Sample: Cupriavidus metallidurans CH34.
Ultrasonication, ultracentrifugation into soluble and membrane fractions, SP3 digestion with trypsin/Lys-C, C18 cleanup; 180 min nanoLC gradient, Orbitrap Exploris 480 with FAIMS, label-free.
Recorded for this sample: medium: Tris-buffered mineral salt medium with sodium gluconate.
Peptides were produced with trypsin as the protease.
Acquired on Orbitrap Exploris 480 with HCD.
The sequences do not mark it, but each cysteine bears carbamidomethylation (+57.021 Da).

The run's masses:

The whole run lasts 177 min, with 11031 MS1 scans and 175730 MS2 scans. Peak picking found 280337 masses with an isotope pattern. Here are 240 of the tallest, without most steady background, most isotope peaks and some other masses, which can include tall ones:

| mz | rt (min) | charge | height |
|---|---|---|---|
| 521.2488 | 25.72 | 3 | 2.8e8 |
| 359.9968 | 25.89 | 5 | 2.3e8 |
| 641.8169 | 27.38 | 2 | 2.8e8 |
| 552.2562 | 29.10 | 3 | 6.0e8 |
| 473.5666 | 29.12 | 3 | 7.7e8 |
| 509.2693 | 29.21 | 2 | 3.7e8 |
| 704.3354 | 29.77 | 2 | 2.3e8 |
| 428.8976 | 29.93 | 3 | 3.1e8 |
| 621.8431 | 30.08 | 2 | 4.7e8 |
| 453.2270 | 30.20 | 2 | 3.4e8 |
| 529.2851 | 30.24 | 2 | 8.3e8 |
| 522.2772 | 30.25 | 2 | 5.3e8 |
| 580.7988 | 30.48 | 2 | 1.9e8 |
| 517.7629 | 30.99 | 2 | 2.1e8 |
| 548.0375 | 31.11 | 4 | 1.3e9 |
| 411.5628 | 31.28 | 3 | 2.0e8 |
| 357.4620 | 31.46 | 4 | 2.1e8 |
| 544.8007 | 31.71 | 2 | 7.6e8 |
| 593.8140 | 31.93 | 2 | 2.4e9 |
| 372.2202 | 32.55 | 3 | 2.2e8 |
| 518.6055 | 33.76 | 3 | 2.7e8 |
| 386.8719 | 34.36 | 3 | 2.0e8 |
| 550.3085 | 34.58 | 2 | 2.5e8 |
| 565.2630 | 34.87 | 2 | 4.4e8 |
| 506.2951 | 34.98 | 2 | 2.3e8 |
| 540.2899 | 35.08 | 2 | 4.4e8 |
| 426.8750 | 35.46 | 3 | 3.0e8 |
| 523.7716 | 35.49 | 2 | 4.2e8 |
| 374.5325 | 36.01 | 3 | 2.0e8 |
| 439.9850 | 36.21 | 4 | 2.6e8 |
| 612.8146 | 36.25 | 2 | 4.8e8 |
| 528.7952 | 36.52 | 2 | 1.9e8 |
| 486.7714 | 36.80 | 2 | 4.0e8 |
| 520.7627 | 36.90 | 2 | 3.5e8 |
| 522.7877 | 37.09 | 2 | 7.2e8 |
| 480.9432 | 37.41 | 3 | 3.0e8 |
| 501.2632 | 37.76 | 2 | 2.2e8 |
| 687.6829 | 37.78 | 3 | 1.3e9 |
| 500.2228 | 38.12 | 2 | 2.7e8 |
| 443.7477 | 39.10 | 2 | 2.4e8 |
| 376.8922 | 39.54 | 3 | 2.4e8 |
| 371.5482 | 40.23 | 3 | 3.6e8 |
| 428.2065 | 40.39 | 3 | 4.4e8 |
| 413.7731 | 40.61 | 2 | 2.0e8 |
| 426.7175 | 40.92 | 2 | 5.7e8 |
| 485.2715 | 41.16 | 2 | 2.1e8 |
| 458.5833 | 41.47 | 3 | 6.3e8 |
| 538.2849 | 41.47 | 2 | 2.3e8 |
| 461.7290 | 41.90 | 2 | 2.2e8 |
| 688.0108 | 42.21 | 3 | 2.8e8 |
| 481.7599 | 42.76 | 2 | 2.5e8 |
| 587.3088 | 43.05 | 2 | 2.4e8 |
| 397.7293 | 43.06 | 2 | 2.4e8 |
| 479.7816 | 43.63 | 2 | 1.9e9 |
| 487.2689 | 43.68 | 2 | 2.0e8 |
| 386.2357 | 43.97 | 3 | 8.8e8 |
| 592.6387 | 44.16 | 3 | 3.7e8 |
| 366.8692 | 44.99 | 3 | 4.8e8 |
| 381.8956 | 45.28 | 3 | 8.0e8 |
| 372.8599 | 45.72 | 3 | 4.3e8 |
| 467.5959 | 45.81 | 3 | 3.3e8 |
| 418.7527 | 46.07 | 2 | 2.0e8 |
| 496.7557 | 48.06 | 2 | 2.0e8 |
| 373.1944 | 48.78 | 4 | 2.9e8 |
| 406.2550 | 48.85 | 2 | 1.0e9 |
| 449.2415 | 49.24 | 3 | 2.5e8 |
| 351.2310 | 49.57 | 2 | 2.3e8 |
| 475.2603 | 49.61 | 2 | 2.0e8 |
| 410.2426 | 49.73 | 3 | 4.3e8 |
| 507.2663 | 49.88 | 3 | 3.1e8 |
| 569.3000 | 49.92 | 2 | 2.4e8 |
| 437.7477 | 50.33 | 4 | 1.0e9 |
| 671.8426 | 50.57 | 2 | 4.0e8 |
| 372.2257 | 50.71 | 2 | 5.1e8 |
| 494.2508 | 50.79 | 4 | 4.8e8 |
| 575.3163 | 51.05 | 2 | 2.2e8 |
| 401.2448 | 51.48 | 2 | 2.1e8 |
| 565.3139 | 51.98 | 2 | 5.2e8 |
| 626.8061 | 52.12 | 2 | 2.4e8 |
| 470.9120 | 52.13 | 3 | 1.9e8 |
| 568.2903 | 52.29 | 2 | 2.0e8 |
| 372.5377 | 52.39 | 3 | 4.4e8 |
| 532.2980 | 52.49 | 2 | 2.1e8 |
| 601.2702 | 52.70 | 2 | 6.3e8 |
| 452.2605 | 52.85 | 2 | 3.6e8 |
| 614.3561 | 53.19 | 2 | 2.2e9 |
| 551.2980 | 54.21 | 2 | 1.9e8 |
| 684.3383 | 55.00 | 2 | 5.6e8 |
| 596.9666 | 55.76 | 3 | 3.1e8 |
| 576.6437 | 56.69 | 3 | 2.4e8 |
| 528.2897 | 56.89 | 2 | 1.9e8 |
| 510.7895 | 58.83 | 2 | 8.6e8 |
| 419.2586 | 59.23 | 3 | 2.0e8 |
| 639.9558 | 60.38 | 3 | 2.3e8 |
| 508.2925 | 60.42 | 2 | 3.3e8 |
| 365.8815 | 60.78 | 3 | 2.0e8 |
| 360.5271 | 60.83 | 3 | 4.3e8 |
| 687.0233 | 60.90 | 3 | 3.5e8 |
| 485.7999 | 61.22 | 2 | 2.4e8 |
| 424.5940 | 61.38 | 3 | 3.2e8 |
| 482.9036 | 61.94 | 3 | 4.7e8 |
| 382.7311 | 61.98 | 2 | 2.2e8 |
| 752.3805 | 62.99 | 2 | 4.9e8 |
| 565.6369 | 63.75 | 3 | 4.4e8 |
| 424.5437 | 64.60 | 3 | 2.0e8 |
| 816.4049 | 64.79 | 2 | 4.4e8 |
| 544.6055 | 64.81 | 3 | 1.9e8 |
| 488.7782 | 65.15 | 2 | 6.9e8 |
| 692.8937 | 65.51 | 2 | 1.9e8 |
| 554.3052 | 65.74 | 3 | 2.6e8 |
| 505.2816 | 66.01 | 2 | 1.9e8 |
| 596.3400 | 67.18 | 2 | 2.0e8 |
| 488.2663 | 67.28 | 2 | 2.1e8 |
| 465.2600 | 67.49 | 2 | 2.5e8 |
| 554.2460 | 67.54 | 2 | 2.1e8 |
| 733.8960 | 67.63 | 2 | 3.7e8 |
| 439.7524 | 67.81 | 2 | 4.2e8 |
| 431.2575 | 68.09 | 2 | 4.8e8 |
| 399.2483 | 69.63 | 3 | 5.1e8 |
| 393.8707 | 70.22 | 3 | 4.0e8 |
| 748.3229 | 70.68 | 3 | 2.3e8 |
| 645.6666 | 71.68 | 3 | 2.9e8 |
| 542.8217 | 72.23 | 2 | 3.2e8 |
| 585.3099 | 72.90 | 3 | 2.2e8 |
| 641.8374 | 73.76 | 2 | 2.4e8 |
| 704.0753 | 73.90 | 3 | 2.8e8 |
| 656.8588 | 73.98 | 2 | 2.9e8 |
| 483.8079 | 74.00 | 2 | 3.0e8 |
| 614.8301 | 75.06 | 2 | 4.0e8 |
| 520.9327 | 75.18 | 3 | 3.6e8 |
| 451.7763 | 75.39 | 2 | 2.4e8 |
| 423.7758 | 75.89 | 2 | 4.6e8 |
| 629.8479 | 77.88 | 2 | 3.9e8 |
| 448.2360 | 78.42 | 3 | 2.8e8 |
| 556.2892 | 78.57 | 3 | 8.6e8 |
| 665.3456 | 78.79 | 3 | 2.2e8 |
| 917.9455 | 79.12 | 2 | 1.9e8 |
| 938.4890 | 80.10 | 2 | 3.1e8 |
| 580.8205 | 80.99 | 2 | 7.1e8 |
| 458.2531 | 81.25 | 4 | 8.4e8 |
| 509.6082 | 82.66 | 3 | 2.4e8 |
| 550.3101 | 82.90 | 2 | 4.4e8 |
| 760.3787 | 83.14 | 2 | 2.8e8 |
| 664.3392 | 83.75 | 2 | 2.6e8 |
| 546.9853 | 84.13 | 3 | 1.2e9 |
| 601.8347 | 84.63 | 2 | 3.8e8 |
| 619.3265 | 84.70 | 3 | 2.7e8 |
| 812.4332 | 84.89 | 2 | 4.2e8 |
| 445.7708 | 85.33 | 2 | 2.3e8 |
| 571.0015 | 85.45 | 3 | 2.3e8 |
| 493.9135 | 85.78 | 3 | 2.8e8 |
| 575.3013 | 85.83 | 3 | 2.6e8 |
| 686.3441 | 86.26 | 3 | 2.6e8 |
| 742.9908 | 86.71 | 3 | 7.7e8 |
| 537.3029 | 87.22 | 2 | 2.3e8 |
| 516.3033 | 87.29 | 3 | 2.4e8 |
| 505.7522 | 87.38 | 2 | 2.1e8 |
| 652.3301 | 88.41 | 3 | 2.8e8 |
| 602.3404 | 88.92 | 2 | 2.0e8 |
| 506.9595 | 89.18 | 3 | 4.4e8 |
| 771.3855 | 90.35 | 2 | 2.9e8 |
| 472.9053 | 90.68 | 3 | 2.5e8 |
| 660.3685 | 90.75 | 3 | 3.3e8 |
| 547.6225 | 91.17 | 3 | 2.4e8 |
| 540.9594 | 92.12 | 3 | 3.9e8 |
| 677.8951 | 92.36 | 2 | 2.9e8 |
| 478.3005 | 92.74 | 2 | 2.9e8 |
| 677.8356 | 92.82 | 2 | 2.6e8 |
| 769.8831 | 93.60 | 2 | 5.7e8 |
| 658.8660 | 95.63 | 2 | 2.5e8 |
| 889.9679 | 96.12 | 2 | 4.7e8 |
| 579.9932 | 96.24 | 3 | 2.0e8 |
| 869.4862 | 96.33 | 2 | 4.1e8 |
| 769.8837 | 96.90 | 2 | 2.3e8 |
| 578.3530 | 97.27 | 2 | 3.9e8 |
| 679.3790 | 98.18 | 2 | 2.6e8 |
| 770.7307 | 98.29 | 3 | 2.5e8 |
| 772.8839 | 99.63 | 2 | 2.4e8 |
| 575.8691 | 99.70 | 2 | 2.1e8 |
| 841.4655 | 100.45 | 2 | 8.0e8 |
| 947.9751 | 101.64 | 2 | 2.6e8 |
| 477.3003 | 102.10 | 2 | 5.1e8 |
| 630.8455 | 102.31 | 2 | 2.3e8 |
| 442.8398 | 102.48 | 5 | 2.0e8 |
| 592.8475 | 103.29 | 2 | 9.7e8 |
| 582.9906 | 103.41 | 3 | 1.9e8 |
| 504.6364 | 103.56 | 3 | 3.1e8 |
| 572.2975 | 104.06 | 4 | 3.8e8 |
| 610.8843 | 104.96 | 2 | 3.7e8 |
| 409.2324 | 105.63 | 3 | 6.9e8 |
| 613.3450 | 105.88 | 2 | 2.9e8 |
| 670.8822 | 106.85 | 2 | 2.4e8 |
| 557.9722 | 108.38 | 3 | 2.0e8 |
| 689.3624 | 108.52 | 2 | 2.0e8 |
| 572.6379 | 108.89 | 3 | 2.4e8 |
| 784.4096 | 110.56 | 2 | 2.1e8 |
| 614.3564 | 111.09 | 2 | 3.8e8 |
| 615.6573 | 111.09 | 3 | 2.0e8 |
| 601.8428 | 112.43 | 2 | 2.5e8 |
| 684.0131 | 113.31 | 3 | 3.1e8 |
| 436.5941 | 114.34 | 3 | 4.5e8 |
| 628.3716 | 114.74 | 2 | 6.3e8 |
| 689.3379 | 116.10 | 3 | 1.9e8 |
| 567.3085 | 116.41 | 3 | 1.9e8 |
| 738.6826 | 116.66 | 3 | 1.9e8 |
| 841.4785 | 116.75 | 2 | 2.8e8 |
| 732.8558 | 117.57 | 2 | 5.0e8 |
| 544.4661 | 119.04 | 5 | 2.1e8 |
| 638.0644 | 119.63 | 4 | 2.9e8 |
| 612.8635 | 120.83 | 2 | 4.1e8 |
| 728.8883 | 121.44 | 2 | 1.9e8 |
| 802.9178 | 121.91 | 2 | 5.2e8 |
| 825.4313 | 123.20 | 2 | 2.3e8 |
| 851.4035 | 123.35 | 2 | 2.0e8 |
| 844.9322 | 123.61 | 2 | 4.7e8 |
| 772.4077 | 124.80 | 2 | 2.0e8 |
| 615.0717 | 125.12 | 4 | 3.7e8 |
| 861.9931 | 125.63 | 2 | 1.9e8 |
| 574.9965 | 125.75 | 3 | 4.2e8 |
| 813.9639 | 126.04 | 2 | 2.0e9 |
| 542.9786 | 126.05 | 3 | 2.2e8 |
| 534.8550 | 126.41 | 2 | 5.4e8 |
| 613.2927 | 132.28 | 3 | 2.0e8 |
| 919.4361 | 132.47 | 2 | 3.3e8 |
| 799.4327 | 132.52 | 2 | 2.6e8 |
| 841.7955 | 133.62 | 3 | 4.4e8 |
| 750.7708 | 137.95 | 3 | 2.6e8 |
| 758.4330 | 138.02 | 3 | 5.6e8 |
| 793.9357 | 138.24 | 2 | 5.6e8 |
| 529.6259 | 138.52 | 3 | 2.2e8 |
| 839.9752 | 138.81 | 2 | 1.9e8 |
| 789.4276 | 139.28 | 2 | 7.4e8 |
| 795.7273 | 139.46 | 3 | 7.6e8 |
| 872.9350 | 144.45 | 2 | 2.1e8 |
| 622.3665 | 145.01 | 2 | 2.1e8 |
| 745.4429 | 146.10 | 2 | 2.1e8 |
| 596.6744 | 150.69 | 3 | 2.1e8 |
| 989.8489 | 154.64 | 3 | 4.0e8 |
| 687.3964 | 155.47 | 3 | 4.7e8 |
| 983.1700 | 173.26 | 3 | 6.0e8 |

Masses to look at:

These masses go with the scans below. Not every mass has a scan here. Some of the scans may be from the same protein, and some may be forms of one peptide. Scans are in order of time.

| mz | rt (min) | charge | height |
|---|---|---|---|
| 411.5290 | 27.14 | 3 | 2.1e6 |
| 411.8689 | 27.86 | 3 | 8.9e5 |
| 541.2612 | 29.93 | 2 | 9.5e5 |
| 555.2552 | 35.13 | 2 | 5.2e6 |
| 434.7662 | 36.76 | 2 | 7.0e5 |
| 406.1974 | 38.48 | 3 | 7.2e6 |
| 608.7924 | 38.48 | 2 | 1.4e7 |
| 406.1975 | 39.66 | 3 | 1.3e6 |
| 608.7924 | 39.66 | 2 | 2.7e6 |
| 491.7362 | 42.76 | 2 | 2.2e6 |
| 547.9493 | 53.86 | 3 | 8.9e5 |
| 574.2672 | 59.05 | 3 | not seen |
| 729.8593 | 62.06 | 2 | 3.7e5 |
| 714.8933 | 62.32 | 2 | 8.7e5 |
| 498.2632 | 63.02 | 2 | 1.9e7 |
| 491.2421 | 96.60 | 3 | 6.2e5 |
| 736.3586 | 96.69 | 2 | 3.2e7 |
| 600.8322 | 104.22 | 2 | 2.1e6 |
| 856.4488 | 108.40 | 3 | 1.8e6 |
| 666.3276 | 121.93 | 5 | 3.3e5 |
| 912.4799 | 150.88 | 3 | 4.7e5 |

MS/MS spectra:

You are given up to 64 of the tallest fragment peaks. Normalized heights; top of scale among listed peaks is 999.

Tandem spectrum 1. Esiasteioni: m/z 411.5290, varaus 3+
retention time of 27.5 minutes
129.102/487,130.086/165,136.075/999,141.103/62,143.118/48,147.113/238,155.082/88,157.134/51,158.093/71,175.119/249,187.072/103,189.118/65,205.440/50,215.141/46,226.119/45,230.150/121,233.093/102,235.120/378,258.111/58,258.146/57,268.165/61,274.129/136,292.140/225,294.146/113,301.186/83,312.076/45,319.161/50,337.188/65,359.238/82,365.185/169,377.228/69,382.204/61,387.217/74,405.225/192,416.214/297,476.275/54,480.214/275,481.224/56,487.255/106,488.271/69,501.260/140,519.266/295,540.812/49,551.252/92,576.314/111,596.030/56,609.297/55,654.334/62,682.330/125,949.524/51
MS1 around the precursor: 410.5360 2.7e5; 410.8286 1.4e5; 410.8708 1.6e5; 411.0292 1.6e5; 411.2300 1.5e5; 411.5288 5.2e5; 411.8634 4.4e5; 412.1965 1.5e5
Peak labels:
  136.075 Y immonium
  129.102 y(1)-H2O
  235.120 b(2)
  416.214 y(4)-CH4SO
  519.266 b(5)
  480.214 y(4)
  147.113 y(1)
  292.140 b(3)
  405.225 b(4)
  365.185 y(3)
  130.086 y(1)-NH3
  501.260 b(5)-H2O
  274.129 b(3)-H2O
  682.330 b(6)
  230.150 y(2)-CH4SO
  294.146 y(2)
  487.255 y(5)-CH4SO
  187.072 AD internal
  551.252 y(5)
  155.082 PG internal
  301.186 y(3)-CH4SO
  387.217 b(4)-H2O
  377.228 a(4)
  654.334 a(6)
  268.165 PGI internal
  258.111 ADA internal
Putative peptide: HPGINYADAM[+15.9949]K - high

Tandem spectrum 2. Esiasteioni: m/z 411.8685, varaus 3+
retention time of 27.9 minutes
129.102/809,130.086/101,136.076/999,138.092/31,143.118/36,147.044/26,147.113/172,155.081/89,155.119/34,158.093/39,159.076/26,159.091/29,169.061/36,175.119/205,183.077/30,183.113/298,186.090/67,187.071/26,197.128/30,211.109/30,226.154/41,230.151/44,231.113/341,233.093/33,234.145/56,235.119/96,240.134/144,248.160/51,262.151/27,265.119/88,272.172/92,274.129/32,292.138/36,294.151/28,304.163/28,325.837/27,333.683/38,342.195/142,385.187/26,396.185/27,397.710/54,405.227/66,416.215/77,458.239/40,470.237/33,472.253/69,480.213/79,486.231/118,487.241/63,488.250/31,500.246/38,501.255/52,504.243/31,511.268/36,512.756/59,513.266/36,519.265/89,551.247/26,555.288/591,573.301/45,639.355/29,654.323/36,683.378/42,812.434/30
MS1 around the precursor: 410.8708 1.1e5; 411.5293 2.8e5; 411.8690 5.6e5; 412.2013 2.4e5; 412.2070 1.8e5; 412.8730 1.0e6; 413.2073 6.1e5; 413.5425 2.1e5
Peak labels:
  136.076 Y immonium
  129.102 y(1)-H2O
  147.113 y(1)
  130.086 y(1)-NH3
  235.119 b(2)
  519.265 b(5)
  480.213 y(4)
  416.215 y(4)-CH4SO
  405.227 b(4)
  501.255 b(5)-H2O
  230.151 y(2)-CH4SO
  292.138 b(3)
  274.129 b(3)-H2O
  294.151 y(2)
  551.247 y(5)
Putative peptide: HPGINYADAM[+15.9949]K via the M+1 peak - fairly high

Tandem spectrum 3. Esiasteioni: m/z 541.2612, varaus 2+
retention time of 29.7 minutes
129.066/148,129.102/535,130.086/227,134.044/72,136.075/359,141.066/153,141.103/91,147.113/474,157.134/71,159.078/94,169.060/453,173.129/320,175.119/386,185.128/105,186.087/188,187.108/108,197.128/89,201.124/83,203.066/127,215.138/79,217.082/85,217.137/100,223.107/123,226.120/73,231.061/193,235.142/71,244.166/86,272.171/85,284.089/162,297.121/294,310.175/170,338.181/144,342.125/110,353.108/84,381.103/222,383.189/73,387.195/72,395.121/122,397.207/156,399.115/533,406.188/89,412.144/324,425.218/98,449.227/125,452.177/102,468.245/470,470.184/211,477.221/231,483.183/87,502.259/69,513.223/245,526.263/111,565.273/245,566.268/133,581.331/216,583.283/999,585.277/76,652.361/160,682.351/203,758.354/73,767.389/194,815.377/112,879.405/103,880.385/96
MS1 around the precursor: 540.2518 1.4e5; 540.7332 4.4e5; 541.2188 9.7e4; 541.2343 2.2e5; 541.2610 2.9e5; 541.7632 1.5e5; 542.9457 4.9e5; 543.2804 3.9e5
Peak labels:
  129.102 y(1)-H2O
  147.113 y(1)
  468.245 y(4)
  169.060 b(2)-H2O
  136.075 Y immonium
  412.144 b(4)-H2O
  297.121 b(3)-H2O
  130.086 y(1)-NH3
  581.331 y(5)
  767.389 y(7)
  310.175 y(2)
  652.361 y(6)
  397.207 y(3)
  159.078 a(2)
  483.183 b(5)-H2O
Putative peptide: EGQDAIASYK - high

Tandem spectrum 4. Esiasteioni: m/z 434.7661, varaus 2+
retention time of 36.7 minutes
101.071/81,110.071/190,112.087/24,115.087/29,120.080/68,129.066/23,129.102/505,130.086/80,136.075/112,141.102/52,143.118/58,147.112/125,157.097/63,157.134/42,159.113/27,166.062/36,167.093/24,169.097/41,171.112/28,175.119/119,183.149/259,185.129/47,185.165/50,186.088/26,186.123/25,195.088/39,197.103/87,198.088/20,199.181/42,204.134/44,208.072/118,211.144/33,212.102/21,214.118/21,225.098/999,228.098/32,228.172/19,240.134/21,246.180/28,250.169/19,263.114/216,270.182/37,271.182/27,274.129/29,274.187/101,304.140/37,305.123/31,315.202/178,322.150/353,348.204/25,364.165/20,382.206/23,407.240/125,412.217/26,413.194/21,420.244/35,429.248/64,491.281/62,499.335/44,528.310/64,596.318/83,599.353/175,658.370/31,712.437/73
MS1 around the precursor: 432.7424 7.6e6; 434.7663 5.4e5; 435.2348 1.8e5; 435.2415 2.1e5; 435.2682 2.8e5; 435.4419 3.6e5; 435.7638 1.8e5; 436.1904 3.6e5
Peak labels:
  129.102 a(2)
  315.202 y(3)
  599.353 y(6)
  147.112 y(1)
  130.086 y(1)-NH3
  712.437 y(7)
  429.248 y(4)
  528.310 y(5)
  157.097 b(2)
  270.182 b(3)
  412.217 y(4)-NH3
  348.204 y(7)-NH3(2+)
  382.206 AVNP internal
Putative peptide: GVIAVNPAK - high

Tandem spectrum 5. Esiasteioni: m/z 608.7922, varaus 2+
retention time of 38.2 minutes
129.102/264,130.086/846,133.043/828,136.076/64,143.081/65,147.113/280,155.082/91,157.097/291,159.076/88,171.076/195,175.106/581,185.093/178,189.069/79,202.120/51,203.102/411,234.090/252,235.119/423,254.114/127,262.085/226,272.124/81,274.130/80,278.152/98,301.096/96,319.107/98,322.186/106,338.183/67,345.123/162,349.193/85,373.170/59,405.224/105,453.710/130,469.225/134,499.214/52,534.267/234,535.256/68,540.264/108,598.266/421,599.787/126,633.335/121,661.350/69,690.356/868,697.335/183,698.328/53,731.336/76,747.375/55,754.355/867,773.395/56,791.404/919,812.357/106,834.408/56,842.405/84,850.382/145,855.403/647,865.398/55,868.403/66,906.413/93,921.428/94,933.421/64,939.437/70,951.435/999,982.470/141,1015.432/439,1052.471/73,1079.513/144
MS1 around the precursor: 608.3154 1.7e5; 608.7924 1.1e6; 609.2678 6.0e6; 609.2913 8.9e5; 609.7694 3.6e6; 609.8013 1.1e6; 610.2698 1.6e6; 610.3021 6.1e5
Against scan 1, the neutral mass is about 16.00 Da lighter. Recurring here: that scan's b(2), b(4) and y(1). Moved by the same mass: that scan's y(2) to 278.152, y(3) to 349.193, y(5) to 535.256.
Peak labels:
  130.086 y(1)-NH3
  235.119 b(2)
  147.113 y(1)
  129.102 y(1)-H2O
  850.382 b(8)-H2O
  1079.513 y(10)
  982.470 y(9)
  599.787 precursor-H2O(2+)
  540.264 y(10)(2+)
  812.357 y(7)
  405.224 b(4)
  278.152 y(2)
  921.428 b(9)-H2O
  349.193 y(3)
  274.130 b(3)-H2O
  1052.471 b(10)-H2O
  939.437 b(9)
  535.256 y(5)
  868.403 b(8)
  136.076 Y immonium
  698.328 y(6)
Putative peptide: HPGINYADAMK - high
Probable second peptide in the scan: TTCTGVEM[+15.9949]FR, charge 2, m/z 609.27; its peaks: b(2) 203.102, y(2) 322.186, y(3) 469.225, y(4) 598.266, y(5) 697.335, y(6) 754.355, y(7) 855.403, y(8) 1015.432

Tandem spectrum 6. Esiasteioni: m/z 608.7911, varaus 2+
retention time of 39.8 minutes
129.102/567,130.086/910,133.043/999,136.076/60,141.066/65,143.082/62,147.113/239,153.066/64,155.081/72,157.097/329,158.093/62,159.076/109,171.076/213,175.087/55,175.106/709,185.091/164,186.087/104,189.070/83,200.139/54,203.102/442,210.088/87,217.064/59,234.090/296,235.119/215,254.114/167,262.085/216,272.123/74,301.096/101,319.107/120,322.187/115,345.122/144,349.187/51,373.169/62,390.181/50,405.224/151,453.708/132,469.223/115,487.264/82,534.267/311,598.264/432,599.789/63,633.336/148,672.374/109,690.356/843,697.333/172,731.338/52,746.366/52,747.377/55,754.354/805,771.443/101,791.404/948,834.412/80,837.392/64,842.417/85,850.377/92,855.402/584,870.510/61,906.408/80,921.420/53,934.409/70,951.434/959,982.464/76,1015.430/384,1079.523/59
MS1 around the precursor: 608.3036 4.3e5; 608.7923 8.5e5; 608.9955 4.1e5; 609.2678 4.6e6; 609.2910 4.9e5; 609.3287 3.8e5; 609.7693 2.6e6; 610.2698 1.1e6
Same precursor as scan 5, but 2 min later. Shared peaks include that scan's b(2), b(4), y(1), y(3), y(9) and y(10).
Peak labels:
  130.086 y(1)-NH3
  129.102 y(1)-H2O
  147.113 y(1)
  235.119 b(2)
  405.224 b(4)
  850.377 b(8)-H2O
  982.464 y(9)
  599.789 precursor-H2O(2+)
  136.076 Y immonium
  1079.523 y(10)
  921.420 b(9)-H2O
  349.187 y(3)
Putative peptide: HPGINYADAMK - fairly high

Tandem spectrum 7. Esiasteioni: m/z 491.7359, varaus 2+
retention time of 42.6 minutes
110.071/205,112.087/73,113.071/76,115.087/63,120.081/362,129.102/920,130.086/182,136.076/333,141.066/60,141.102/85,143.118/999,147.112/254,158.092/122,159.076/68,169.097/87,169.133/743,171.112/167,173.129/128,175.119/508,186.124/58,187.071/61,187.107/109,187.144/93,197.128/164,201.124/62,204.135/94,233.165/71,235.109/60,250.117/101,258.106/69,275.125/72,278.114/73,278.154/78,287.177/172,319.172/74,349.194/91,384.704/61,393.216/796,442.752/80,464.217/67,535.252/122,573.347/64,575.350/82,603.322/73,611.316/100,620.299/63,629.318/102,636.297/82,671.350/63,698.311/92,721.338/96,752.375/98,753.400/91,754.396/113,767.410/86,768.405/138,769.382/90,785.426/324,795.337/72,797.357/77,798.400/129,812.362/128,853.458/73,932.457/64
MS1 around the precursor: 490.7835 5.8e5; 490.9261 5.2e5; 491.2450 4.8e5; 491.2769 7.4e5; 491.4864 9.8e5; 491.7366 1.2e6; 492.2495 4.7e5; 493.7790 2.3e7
Against scan 6, the neutral mass is about 234.11 Da lighter. Recurring here: that scan's y(1) and y(3). Moved by the same mass: that scan's b(4) to 171.112 (b(2) here).
Peak labels:
  143.118 a(2)
  129.102 y(1)-H2O
  136.076 Y immonium
  147.112 y(1)
  130.086 y(1)-NH3
  171.112 b(2)
  812.362 y(7)
  535.252 y(5)
  698.311 y(6)
  349.194 y(3)
  278.154 y(2)
  795.337 y(7)-NH3
  258.106 ADA internal
  464.217 y(4)
Putative peptide: GINYADAMK - high

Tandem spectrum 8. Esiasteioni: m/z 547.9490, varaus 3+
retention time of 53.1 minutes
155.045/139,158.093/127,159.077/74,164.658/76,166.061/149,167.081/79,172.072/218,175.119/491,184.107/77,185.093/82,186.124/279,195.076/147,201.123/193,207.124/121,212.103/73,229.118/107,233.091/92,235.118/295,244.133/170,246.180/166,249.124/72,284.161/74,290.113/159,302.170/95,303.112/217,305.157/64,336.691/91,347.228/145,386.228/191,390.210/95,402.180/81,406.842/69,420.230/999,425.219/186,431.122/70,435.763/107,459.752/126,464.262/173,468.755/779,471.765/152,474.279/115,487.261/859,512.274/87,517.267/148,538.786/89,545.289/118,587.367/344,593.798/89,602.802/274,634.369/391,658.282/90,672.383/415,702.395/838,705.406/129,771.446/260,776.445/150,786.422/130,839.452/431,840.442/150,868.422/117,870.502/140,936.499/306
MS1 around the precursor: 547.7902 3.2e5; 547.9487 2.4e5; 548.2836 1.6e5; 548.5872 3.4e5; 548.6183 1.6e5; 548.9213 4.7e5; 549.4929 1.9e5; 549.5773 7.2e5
Peak labels: nothing assigned
Putative peptide: unassigned

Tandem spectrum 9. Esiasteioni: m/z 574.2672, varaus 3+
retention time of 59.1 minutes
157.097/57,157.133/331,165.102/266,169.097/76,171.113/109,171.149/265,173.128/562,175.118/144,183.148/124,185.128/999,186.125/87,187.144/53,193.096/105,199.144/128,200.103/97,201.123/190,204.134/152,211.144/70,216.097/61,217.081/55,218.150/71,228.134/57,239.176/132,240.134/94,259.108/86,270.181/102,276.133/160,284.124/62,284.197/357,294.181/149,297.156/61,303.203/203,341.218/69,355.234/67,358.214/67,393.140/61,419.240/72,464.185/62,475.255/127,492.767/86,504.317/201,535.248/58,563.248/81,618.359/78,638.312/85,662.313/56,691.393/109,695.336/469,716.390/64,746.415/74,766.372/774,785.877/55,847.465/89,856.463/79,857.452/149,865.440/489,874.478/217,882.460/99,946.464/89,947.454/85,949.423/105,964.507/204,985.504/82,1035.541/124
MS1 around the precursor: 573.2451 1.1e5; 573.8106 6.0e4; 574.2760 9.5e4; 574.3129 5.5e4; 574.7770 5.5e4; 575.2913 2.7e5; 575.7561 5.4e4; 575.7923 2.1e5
Peak labels: nothing assigned
Putative peptide: not identified
Several fragments fit a peptide of similar m/z: IAVVAGYGDVGK, charge 2, m/z 574.82; its peaks: b(2) 185.128, y(2) 204.134, b(3) 284.197, y(3) 303.203, y(6) 638.312, y(7) 695.336, y(8) 766.372, y(9) 865.440, y(10) 964.507, y(11) 1035.541

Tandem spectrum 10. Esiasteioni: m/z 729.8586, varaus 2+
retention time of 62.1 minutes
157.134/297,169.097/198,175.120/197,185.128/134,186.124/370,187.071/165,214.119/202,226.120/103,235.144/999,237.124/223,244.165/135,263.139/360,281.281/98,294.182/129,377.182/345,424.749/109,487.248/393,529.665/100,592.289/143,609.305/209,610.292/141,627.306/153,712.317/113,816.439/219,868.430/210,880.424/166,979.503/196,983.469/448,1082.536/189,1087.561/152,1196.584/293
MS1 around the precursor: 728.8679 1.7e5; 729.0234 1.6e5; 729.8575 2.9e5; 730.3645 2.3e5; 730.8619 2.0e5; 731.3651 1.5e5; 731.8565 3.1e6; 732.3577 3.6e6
Peak labels:
  235.144 a(2)
  983.469 y(9)
  186.124 VN-CO internal
  263.139 b(2)
  377.182 b(3)
  1196.584 y(11)
  214.119 VN internal
  1082.536 y(10)
  187.071 GE internal
  294.182 y(2)
Putative peptide: YVNVDSGETVTFK - fairly high

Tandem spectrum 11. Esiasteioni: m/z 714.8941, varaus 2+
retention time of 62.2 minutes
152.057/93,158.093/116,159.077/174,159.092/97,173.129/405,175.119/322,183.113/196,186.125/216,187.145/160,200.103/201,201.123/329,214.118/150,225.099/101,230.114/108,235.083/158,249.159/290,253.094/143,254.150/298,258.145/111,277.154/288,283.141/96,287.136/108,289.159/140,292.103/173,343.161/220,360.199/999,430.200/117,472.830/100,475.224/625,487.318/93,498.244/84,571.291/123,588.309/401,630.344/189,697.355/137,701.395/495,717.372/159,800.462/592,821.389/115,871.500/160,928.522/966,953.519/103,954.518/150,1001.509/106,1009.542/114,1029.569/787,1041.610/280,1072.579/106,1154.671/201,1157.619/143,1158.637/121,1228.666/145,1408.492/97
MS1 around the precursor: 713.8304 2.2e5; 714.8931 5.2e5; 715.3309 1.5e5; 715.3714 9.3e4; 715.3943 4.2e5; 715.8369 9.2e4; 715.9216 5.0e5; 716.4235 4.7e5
Peak labels:
  360.199 y(3)
  928.522 y(9)
  1029.569 y(10)
  475.224 y(4)
  800.462 y(7)
  701.395 y(6)
  173.129 a(2)
  588.309 y(5)
  201.123 b(2)
  175.119 y(1)
  254.150 b(3)-H2O
  200.103 AQ internal
  183.113 b(2)-H2O
  159.077 SA internal
  871.500 y(8)
  1228.666 y(12)
  1157.619 y(11)
  289.159 y(2)
  158.093 y(1)-NH3
  230.114 QT internal
  287.136 SAQ internal
Putative peptide: LSAQTGAVLIN[+0.9840]ANR - high

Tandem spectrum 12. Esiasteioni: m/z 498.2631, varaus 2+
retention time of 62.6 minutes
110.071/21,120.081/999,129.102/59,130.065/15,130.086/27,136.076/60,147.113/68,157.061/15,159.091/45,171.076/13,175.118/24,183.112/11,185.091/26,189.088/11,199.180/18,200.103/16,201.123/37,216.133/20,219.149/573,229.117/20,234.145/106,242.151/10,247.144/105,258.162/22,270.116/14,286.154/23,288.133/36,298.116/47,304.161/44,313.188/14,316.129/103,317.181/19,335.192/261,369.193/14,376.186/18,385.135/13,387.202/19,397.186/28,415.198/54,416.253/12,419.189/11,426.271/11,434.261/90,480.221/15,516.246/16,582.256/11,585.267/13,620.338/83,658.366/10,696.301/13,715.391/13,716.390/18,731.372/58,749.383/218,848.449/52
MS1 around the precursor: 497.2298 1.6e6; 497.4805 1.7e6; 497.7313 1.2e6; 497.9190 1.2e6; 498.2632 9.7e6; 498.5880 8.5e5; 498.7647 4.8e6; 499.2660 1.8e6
Peak labels:
  120.081 F immonium
  219.149 a(2)
  335.192 y(3)
  749.383 y(6)
  234.145 y(2)
  247.144 b(2)
  316.129 EW internal
  434.261 y(4)
  620.338 y(5)
  147.113 y(1)
  129.102 y(1)-H2O
  731.372 y(6)-H2O
  415.198 VEW internal
  848.449 y(7)
  298.116 EW-H2O internal
  159.091 W immonium
  201.123 VT internal
  288.133 EW-CO internal
  397.186 VEW-H2O internal
  130.086 y(1)-NH3
  286.154 WV internal
  258.162 WV-CO internal
  229.117 VE internal
  216.133 y(2)-H2O
  317.181 y(3)-H2O
  387.202 WVT internal
  376.186 b(3)
  516.246 EWVT internal
  369.193 WVT-H2O internal
  171.076 TS-H2O internal
  416.253 y(4)-H2O
  183.112 VT-H2O internal
  189.088 TS internal
Putative peptide: FVEWVTSK - high

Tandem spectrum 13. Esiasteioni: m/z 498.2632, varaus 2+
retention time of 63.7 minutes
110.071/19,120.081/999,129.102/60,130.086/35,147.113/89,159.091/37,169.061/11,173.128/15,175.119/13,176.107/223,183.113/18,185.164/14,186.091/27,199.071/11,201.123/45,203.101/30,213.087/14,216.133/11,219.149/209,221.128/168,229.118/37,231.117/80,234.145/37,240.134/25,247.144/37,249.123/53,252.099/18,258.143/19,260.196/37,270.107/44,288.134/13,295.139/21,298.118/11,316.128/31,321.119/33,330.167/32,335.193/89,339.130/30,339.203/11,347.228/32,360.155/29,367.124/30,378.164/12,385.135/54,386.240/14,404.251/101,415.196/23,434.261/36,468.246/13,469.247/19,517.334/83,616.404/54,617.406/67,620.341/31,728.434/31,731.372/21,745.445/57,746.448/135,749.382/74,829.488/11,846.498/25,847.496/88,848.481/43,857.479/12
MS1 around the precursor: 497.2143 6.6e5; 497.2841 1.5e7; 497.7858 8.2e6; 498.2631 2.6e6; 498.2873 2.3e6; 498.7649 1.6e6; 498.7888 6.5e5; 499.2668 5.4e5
Same precursor as scan 12. Recurring here: scan 12's b(2), y(1), y(2), y(3), y(4), y(5) and y(6).
Peak labels:
  120.081 F immonium
  219.149 a(2)
  147.113 y(1)
  335.193 y(3)
  749.382 y(6)
  129.102 y(1)-H2O
  201.123 VT internal
  159.091 W immonium
  247.144 b(2)
  229.118 VE internal
  234.145 y(2)
  434.261 y(4)
  130.086 y(1)-NH3
  620.341 y(5)
  316.128 EW internal
  415.196 VEW internal
  731.372 y(6)-H2O
  183.113 VT-H2O internal
  173.128 VT-CO internal
  288.134 EW-CO internal
  298.118 EW-H2O internal
  216.133 y(2)-H2O
Putative peptide: FVEWVTSK - high

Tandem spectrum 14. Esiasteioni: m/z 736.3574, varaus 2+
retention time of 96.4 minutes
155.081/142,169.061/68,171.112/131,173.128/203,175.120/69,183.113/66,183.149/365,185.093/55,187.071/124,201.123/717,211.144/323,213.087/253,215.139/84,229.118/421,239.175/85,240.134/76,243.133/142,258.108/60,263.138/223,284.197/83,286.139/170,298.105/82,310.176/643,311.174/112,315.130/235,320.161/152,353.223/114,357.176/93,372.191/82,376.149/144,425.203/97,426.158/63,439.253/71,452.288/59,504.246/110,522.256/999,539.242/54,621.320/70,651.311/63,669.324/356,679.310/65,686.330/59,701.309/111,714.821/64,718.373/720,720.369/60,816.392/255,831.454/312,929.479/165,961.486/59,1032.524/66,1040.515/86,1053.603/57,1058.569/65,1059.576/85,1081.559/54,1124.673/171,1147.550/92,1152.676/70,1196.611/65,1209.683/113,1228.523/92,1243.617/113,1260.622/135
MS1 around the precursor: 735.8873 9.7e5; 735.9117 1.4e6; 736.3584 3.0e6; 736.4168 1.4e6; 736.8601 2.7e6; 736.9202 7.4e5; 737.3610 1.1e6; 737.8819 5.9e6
Peak labels:
  522.256 y(4)
  201.123 a(2)
  310.176 y(2)
  229.118 b(2)
  669.324 y(5)
  816.392 y(6)
  315.130 GEQ internal
  286.139 b(3)
  929.479 y(7)
  376.149 PDY internal
  504.246 y(4)-H2O
  425.203 y(3)
  1040.515 y(8)-NH3
  651.311 y(5)-H2O
Putative peptide: VEGEQLFFPDYK - high

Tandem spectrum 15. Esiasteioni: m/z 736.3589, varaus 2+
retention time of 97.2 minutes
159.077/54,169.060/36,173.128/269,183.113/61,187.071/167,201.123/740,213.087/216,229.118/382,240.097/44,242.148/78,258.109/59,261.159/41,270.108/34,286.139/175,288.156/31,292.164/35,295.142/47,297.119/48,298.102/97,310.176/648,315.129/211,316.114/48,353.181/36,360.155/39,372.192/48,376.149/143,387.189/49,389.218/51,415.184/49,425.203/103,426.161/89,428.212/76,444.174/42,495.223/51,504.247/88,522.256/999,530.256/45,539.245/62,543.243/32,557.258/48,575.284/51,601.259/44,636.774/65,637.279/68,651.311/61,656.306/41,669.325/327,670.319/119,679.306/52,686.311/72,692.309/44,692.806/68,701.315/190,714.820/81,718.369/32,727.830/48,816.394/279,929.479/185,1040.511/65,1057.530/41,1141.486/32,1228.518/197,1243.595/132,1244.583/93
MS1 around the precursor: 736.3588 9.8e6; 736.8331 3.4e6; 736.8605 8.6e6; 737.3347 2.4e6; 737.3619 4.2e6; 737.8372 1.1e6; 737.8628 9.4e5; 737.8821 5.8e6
Same precursor as scan 14. The peaks in common include that scan's b(2), b(3), y(2), y(3), y(4), y(5), y(6) and y(7).
Peak labels:
  522.256 y(4)
  201.123 a(2)
  310.176 y(2)
  229.118 b(2)
  669.325 y(5)
  816.394 y(6)
  213.087 PD internal
  315.129 GEQ internal
  929.479 y(7)
  286.139 b(3)
  187.071 EG internal
  376.149 PDY internal
  1243.595 y(10)
  425.203 y(3)
  298.102 EGE-H2O internal
  504.247 y(4)-H2O
  242.148 QL internal
  428.212 GEQL internal
  1040.511 y(8)-NH3
  651.311 y(5)-H2O
  258.109 EQ internal
  159.077 EG-CO internal
  389.218 QLF internal
  415.184 b(4)
  387.189 a(4)
  316.114 EGE internal
  297.119 GEQ-H2O internal
  295.142 FF internal
  240.097 EQ-H2O internal
  444.174 EGEQ internal
  1057.530 y(8)
  261.159 LF internal
  360.155 FPD internal
  169.060 EG-H2O internal
  292.164 y(2)-H2O
  543.243 b(5)
Putative peptide: VEGEQLFFPDYK - high

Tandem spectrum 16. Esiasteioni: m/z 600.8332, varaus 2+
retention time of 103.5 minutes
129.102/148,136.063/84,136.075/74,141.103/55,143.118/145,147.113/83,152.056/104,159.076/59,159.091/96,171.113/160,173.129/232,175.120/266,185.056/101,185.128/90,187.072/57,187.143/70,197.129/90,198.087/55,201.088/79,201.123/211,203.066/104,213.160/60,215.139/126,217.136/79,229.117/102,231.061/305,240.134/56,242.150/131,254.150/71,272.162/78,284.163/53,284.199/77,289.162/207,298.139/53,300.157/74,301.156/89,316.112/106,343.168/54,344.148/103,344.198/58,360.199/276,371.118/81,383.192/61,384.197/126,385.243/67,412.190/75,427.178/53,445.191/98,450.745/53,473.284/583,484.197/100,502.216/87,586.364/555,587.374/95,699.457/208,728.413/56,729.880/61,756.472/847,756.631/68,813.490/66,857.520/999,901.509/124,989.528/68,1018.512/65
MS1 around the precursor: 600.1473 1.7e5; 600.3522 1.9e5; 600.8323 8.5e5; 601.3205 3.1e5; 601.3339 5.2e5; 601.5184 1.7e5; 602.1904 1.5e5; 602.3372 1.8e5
Peak labels:
  857.520 y(9)
  756.472 y(8)
  473.284 y(5)
  586.364 y(6)
  231.061 b(2)
  360.199 y(4)
  175.120 y(1)
  201.123 DI-CO internal
  699.457 y(7)
  289.162 y(3)
  171.113 GL internal
  143.118 GL-CO internal
  242.150 LAG internal
  215.139 IT internal
  203.066 a(2)
  344.148 b(3)
  229.117 DI internal
  484.197 b(5)-H2O
  445.191 b(4)
  197.129 IT-H2O internal
  185.128 LA internal
  502.216 b(5)
  272.162 ITG internal
  284.199 GLI internal
  254.150 ITG-H2O internal
  187.143 IT-CO internal
  385.243 ITGL internal
  159.076 TG internal
  343.168 y(4)-NH3
  427.178 b(4)-H2O
Putative peptide: DDITGLILAGGR - high

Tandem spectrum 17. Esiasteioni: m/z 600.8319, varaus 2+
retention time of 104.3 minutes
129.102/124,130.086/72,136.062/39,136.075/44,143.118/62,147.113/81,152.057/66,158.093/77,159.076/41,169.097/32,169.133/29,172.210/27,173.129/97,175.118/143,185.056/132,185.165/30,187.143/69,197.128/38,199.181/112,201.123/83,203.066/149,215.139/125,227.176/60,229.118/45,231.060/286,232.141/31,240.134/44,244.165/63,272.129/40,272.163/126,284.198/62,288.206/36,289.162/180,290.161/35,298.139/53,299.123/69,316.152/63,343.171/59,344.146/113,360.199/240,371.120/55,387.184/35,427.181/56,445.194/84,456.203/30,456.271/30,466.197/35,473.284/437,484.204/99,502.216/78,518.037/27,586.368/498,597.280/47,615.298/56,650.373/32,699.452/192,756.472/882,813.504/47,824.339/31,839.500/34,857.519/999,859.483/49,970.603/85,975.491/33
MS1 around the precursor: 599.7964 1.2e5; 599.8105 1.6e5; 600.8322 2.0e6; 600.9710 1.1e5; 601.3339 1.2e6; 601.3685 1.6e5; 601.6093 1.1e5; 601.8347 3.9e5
The same precursor as scan 16. Recurring here: that scan's y(1), y(3), y(4), y(5), y(6), y(7), y(8) and y(9).
Peak labels:
  857.519 y(9)
  756.472 y(8)
  586.368 y(6)
  473.284 y(5)
  231.060 b(2)
  360.199 y(4)
  699.452 y(7)
  289.162 y(3)
  203.066 a(2)
  175.118 y(1)
  272.163 ITG internal
  215.139 IT internal
  344.146 b(3)
  199.181 LI-CO internal
  484.204 b(5)-H2O
  970.603 y(10)
  445.194 b(4)
  201.123 DI-CO internal
  502.216 b(5)
  158.093 y(1)-NH3
  187.143 IT-CO internal
  316.152 a(3)
  284.198 GLI internal
  227.176 LI internal
  343.171 y(4)-NH3
  615.298 b(6)
  427.181 b(4)-H2O
  229.118 DI internal
  159.076 TG internal
  197.128 IT-H2O internal
  387.184 DITG internal
  232.141 y(2)
Putative peptide: DDITGLILAGGR - high

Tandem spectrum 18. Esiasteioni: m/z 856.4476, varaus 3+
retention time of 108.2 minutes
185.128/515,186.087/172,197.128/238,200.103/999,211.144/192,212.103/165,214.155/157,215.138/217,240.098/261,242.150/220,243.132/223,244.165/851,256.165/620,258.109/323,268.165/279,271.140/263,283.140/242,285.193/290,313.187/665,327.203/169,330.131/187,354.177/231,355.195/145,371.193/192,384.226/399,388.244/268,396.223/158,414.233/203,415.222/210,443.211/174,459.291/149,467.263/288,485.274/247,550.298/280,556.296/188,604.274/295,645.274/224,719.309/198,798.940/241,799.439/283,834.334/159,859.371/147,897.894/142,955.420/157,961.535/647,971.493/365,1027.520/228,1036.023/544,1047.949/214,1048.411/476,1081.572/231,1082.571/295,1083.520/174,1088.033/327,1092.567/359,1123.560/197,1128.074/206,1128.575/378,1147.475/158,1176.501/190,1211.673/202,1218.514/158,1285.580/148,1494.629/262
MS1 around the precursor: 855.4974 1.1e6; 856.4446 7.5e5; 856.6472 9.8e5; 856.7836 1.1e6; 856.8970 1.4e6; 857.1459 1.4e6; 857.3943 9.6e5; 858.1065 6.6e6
Peak labels:
  313.187 b(3)
  1036.023 y(19)(2+)
  185.128 b(2)
  384.226 b(4)
  1128.575 y(21)(2+) isotope
  971.493 y(18)(2+)
  1092.567 y(20)(2+)
  1082.571 y(10)-NH3
  285.193 a(3)
  799.439 y(15)(2+) isotope
  550.298 y(10)(2+)
  388.244 y(3)
  271.140 AQA internal
  798.940 y(15)(2+)
  1081.572 y(10)-H2O
  1027.520 y(19)-NH3(2+)
  243.132 y(4)-H2O(2+)
  415.222 AIET internal
  1128.074 y(21)(2+)
  556.296 y(5)-H2O
Putative peptide: LAQAIETEDAELAIPVTIDADGRR - fairly high

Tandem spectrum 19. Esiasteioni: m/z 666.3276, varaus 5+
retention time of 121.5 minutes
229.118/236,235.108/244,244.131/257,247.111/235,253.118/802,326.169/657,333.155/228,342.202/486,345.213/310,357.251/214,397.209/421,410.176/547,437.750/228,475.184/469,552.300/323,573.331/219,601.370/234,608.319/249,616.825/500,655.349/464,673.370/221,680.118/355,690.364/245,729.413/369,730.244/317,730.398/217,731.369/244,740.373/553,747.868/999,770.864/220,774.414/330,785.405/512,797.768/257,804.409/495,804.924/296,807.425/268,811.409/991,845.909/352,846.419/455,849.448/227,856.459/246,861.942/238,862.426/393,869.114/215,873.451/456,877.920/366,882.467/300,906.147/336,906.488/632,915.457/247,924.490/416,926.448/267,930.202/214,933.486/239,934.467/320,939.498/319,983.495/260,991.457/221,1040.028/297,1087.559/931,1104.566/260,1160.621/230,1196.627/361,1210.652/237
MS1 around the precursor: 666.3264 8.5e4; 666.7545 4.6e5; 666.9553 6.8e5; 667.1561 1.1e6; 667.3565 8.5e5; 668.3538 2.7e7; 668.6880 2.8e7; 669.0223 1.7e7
Peak labels:
  785.405 y(6)
  342.202 b(3)
  877.920 y(14)(2+)
  934.467 y(15)(2+)
  915.457 b(8)
  991.457 y(16)(2+)
Putative peptide: LVEVPFDDAAAFANINTLDELHM[+15.9949]HESEKR - low

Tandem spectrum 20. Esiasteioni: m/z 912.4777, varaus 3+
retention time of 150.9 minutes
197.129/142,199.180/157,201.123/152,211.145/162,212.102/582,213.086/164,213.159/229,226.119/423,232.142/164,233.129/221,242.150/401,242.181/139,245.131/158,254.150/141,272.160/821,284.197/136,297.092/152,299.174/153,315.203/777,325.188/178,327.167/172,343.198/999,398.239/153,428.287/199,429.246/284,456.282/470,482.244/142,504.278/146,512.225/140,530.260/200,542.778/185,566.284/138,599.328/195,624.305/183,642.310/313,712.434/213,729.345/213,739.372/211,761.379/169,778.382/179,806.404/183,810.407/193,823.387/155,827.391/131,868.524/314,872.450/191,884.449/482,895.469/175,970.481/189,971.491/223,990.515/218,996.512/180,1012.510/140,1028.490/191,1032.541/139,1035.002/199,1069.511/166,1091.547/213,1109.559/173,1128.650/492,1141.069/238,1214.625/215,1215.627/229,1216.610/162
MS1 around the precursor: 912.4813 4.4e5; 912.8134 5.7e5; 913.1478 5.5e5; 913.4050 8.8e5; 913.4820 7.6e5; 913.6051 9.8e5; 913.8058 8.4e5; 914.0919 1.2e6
Peak labels:
  343.198 b(4)
  272.160 b(3)
  315.203 y(3)
  1128.650 y(11)
  456.282 b(5)
  242.150 GLA internal
  868.524 y(9)
  429.246 y(4)
  1215.627 b(12)
  990.515 b(10)
  712.434 y(7)
  428.287 a(5)
  970.481 y(18)(2+)
  325.188 b(4)-H2O
  398.239 VLQG internal
  299.174 LQG internal
  201.123 y(2)-NH3
  254.150 b(3)-H2O
  284.197 AIV internal
Putative peptide: TGLAIVLQGDPQMFNPYGVIAVNPAK and a sodium ion in place of a proton (+21.982 Da), position not fixed by the fragments - low

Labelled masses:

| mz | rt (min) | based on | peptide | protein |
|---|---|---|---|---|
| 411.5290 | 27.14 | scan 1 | HPGINYADAM[+15.9949]K | ABC-type tungstate transport system, permease component (Q1LPZ5) |
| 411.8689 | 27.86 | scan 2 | HPGINYADAM[+15.9949]K via the M+1 peak | ABC-type tungstate transport system, permease component (Q1LPZ5) |
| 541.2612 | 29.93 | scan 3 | EGQDAIASYK | ABC-type tungstate transport system, permease component (Q1LPZ5) |
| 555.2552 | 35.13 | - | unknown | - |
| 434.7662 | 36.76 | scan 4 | GVIAVNPAK | ABC-type tungstate transport system, permease component (Q1LPZ5) |
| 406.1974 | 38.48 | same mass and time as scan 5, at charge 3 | HPGINYADAMK | ABC-type tungstate transport system, permease component (Q1LPZ5) |
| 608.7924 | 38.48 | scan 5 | HPGINYADAMK | ABC-type tungstate transport system, permease component (Q1LPZ5) |
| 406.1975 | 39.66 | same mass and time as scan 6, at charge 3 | HPGINYADAMK | ABC-type tungstate transport system, permease component (Q1LPZ5) |
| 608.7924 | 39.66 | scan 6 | HPGINYADAMK | ABC-type tungstate transport system, permease component (Q1LPZ5) |
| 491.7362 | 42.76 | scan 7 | GINYADAMK | ABC-type tungstate transport system, permease component (Q1LPZ5) |
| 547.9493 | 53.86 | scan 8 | unknown | - |
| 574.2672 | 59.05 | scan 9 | unknown | - |
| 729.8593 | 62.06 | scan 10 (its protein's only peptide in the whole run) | YVNVDSGETVTFK | copH (rests on one peptide) |
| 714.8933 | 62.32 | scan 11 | LSAQTGAVLIN[+0.9840]ANR | mobA |
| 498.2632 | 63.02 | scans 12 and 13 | FVEWVTSK | ABC-type tungstate transport system, permease component (Q1LPZ5) |
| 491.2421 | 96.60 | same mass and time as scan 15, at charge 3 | VEGEQLFFPDYK | ABC-type tungstate transport system, permease component (Q1LPZ5) |
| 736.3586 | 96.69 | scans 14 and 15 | VEGEQLFFPDYK | ABC-type tungstate transport system, permease component (Q1LPZ5) |
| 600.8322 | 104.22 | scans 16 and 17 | DDITGLILAGGR | mobA |
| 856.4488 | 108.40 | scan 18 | LAQAIETEDAELAIPVTIDADGRR | mobA |
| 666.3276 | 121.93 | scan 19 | LVEVPFDDAAAFANINTLDELHM[+15.9949]HESEKR (uncertain) | mobA, if the peptide is right |
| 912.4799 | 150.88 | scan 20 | TGLAIVLQGDPQMFNPYGVIAVNPAK with a sodium ion in place of a proton (+21.982 Da) (unlocalised) (only a guess) | ABC-type tungstate transport system, permease component (Q1LPZ5), if the peptide is right |

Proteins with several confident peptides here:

- Scans 1, 2, 3, 4, 5, 6, 7, 12, 13, 14 and 15: 6 peptides of ABC-type tungstate transport system, permease component (Rmet_0895, Q1LPZ5). These scans cover residues 233-282 of its 284 residues. Scan 20 may belong here too.
- Scans 11, 16, 17 and 18: 3 peptides of Molybdenum cofactor guanylyltransferase (mobA, Q1LKK7). These scans cover residues 5-16, 43-56 and 113-136 of its 203 residues. Scan 19 may belong here too.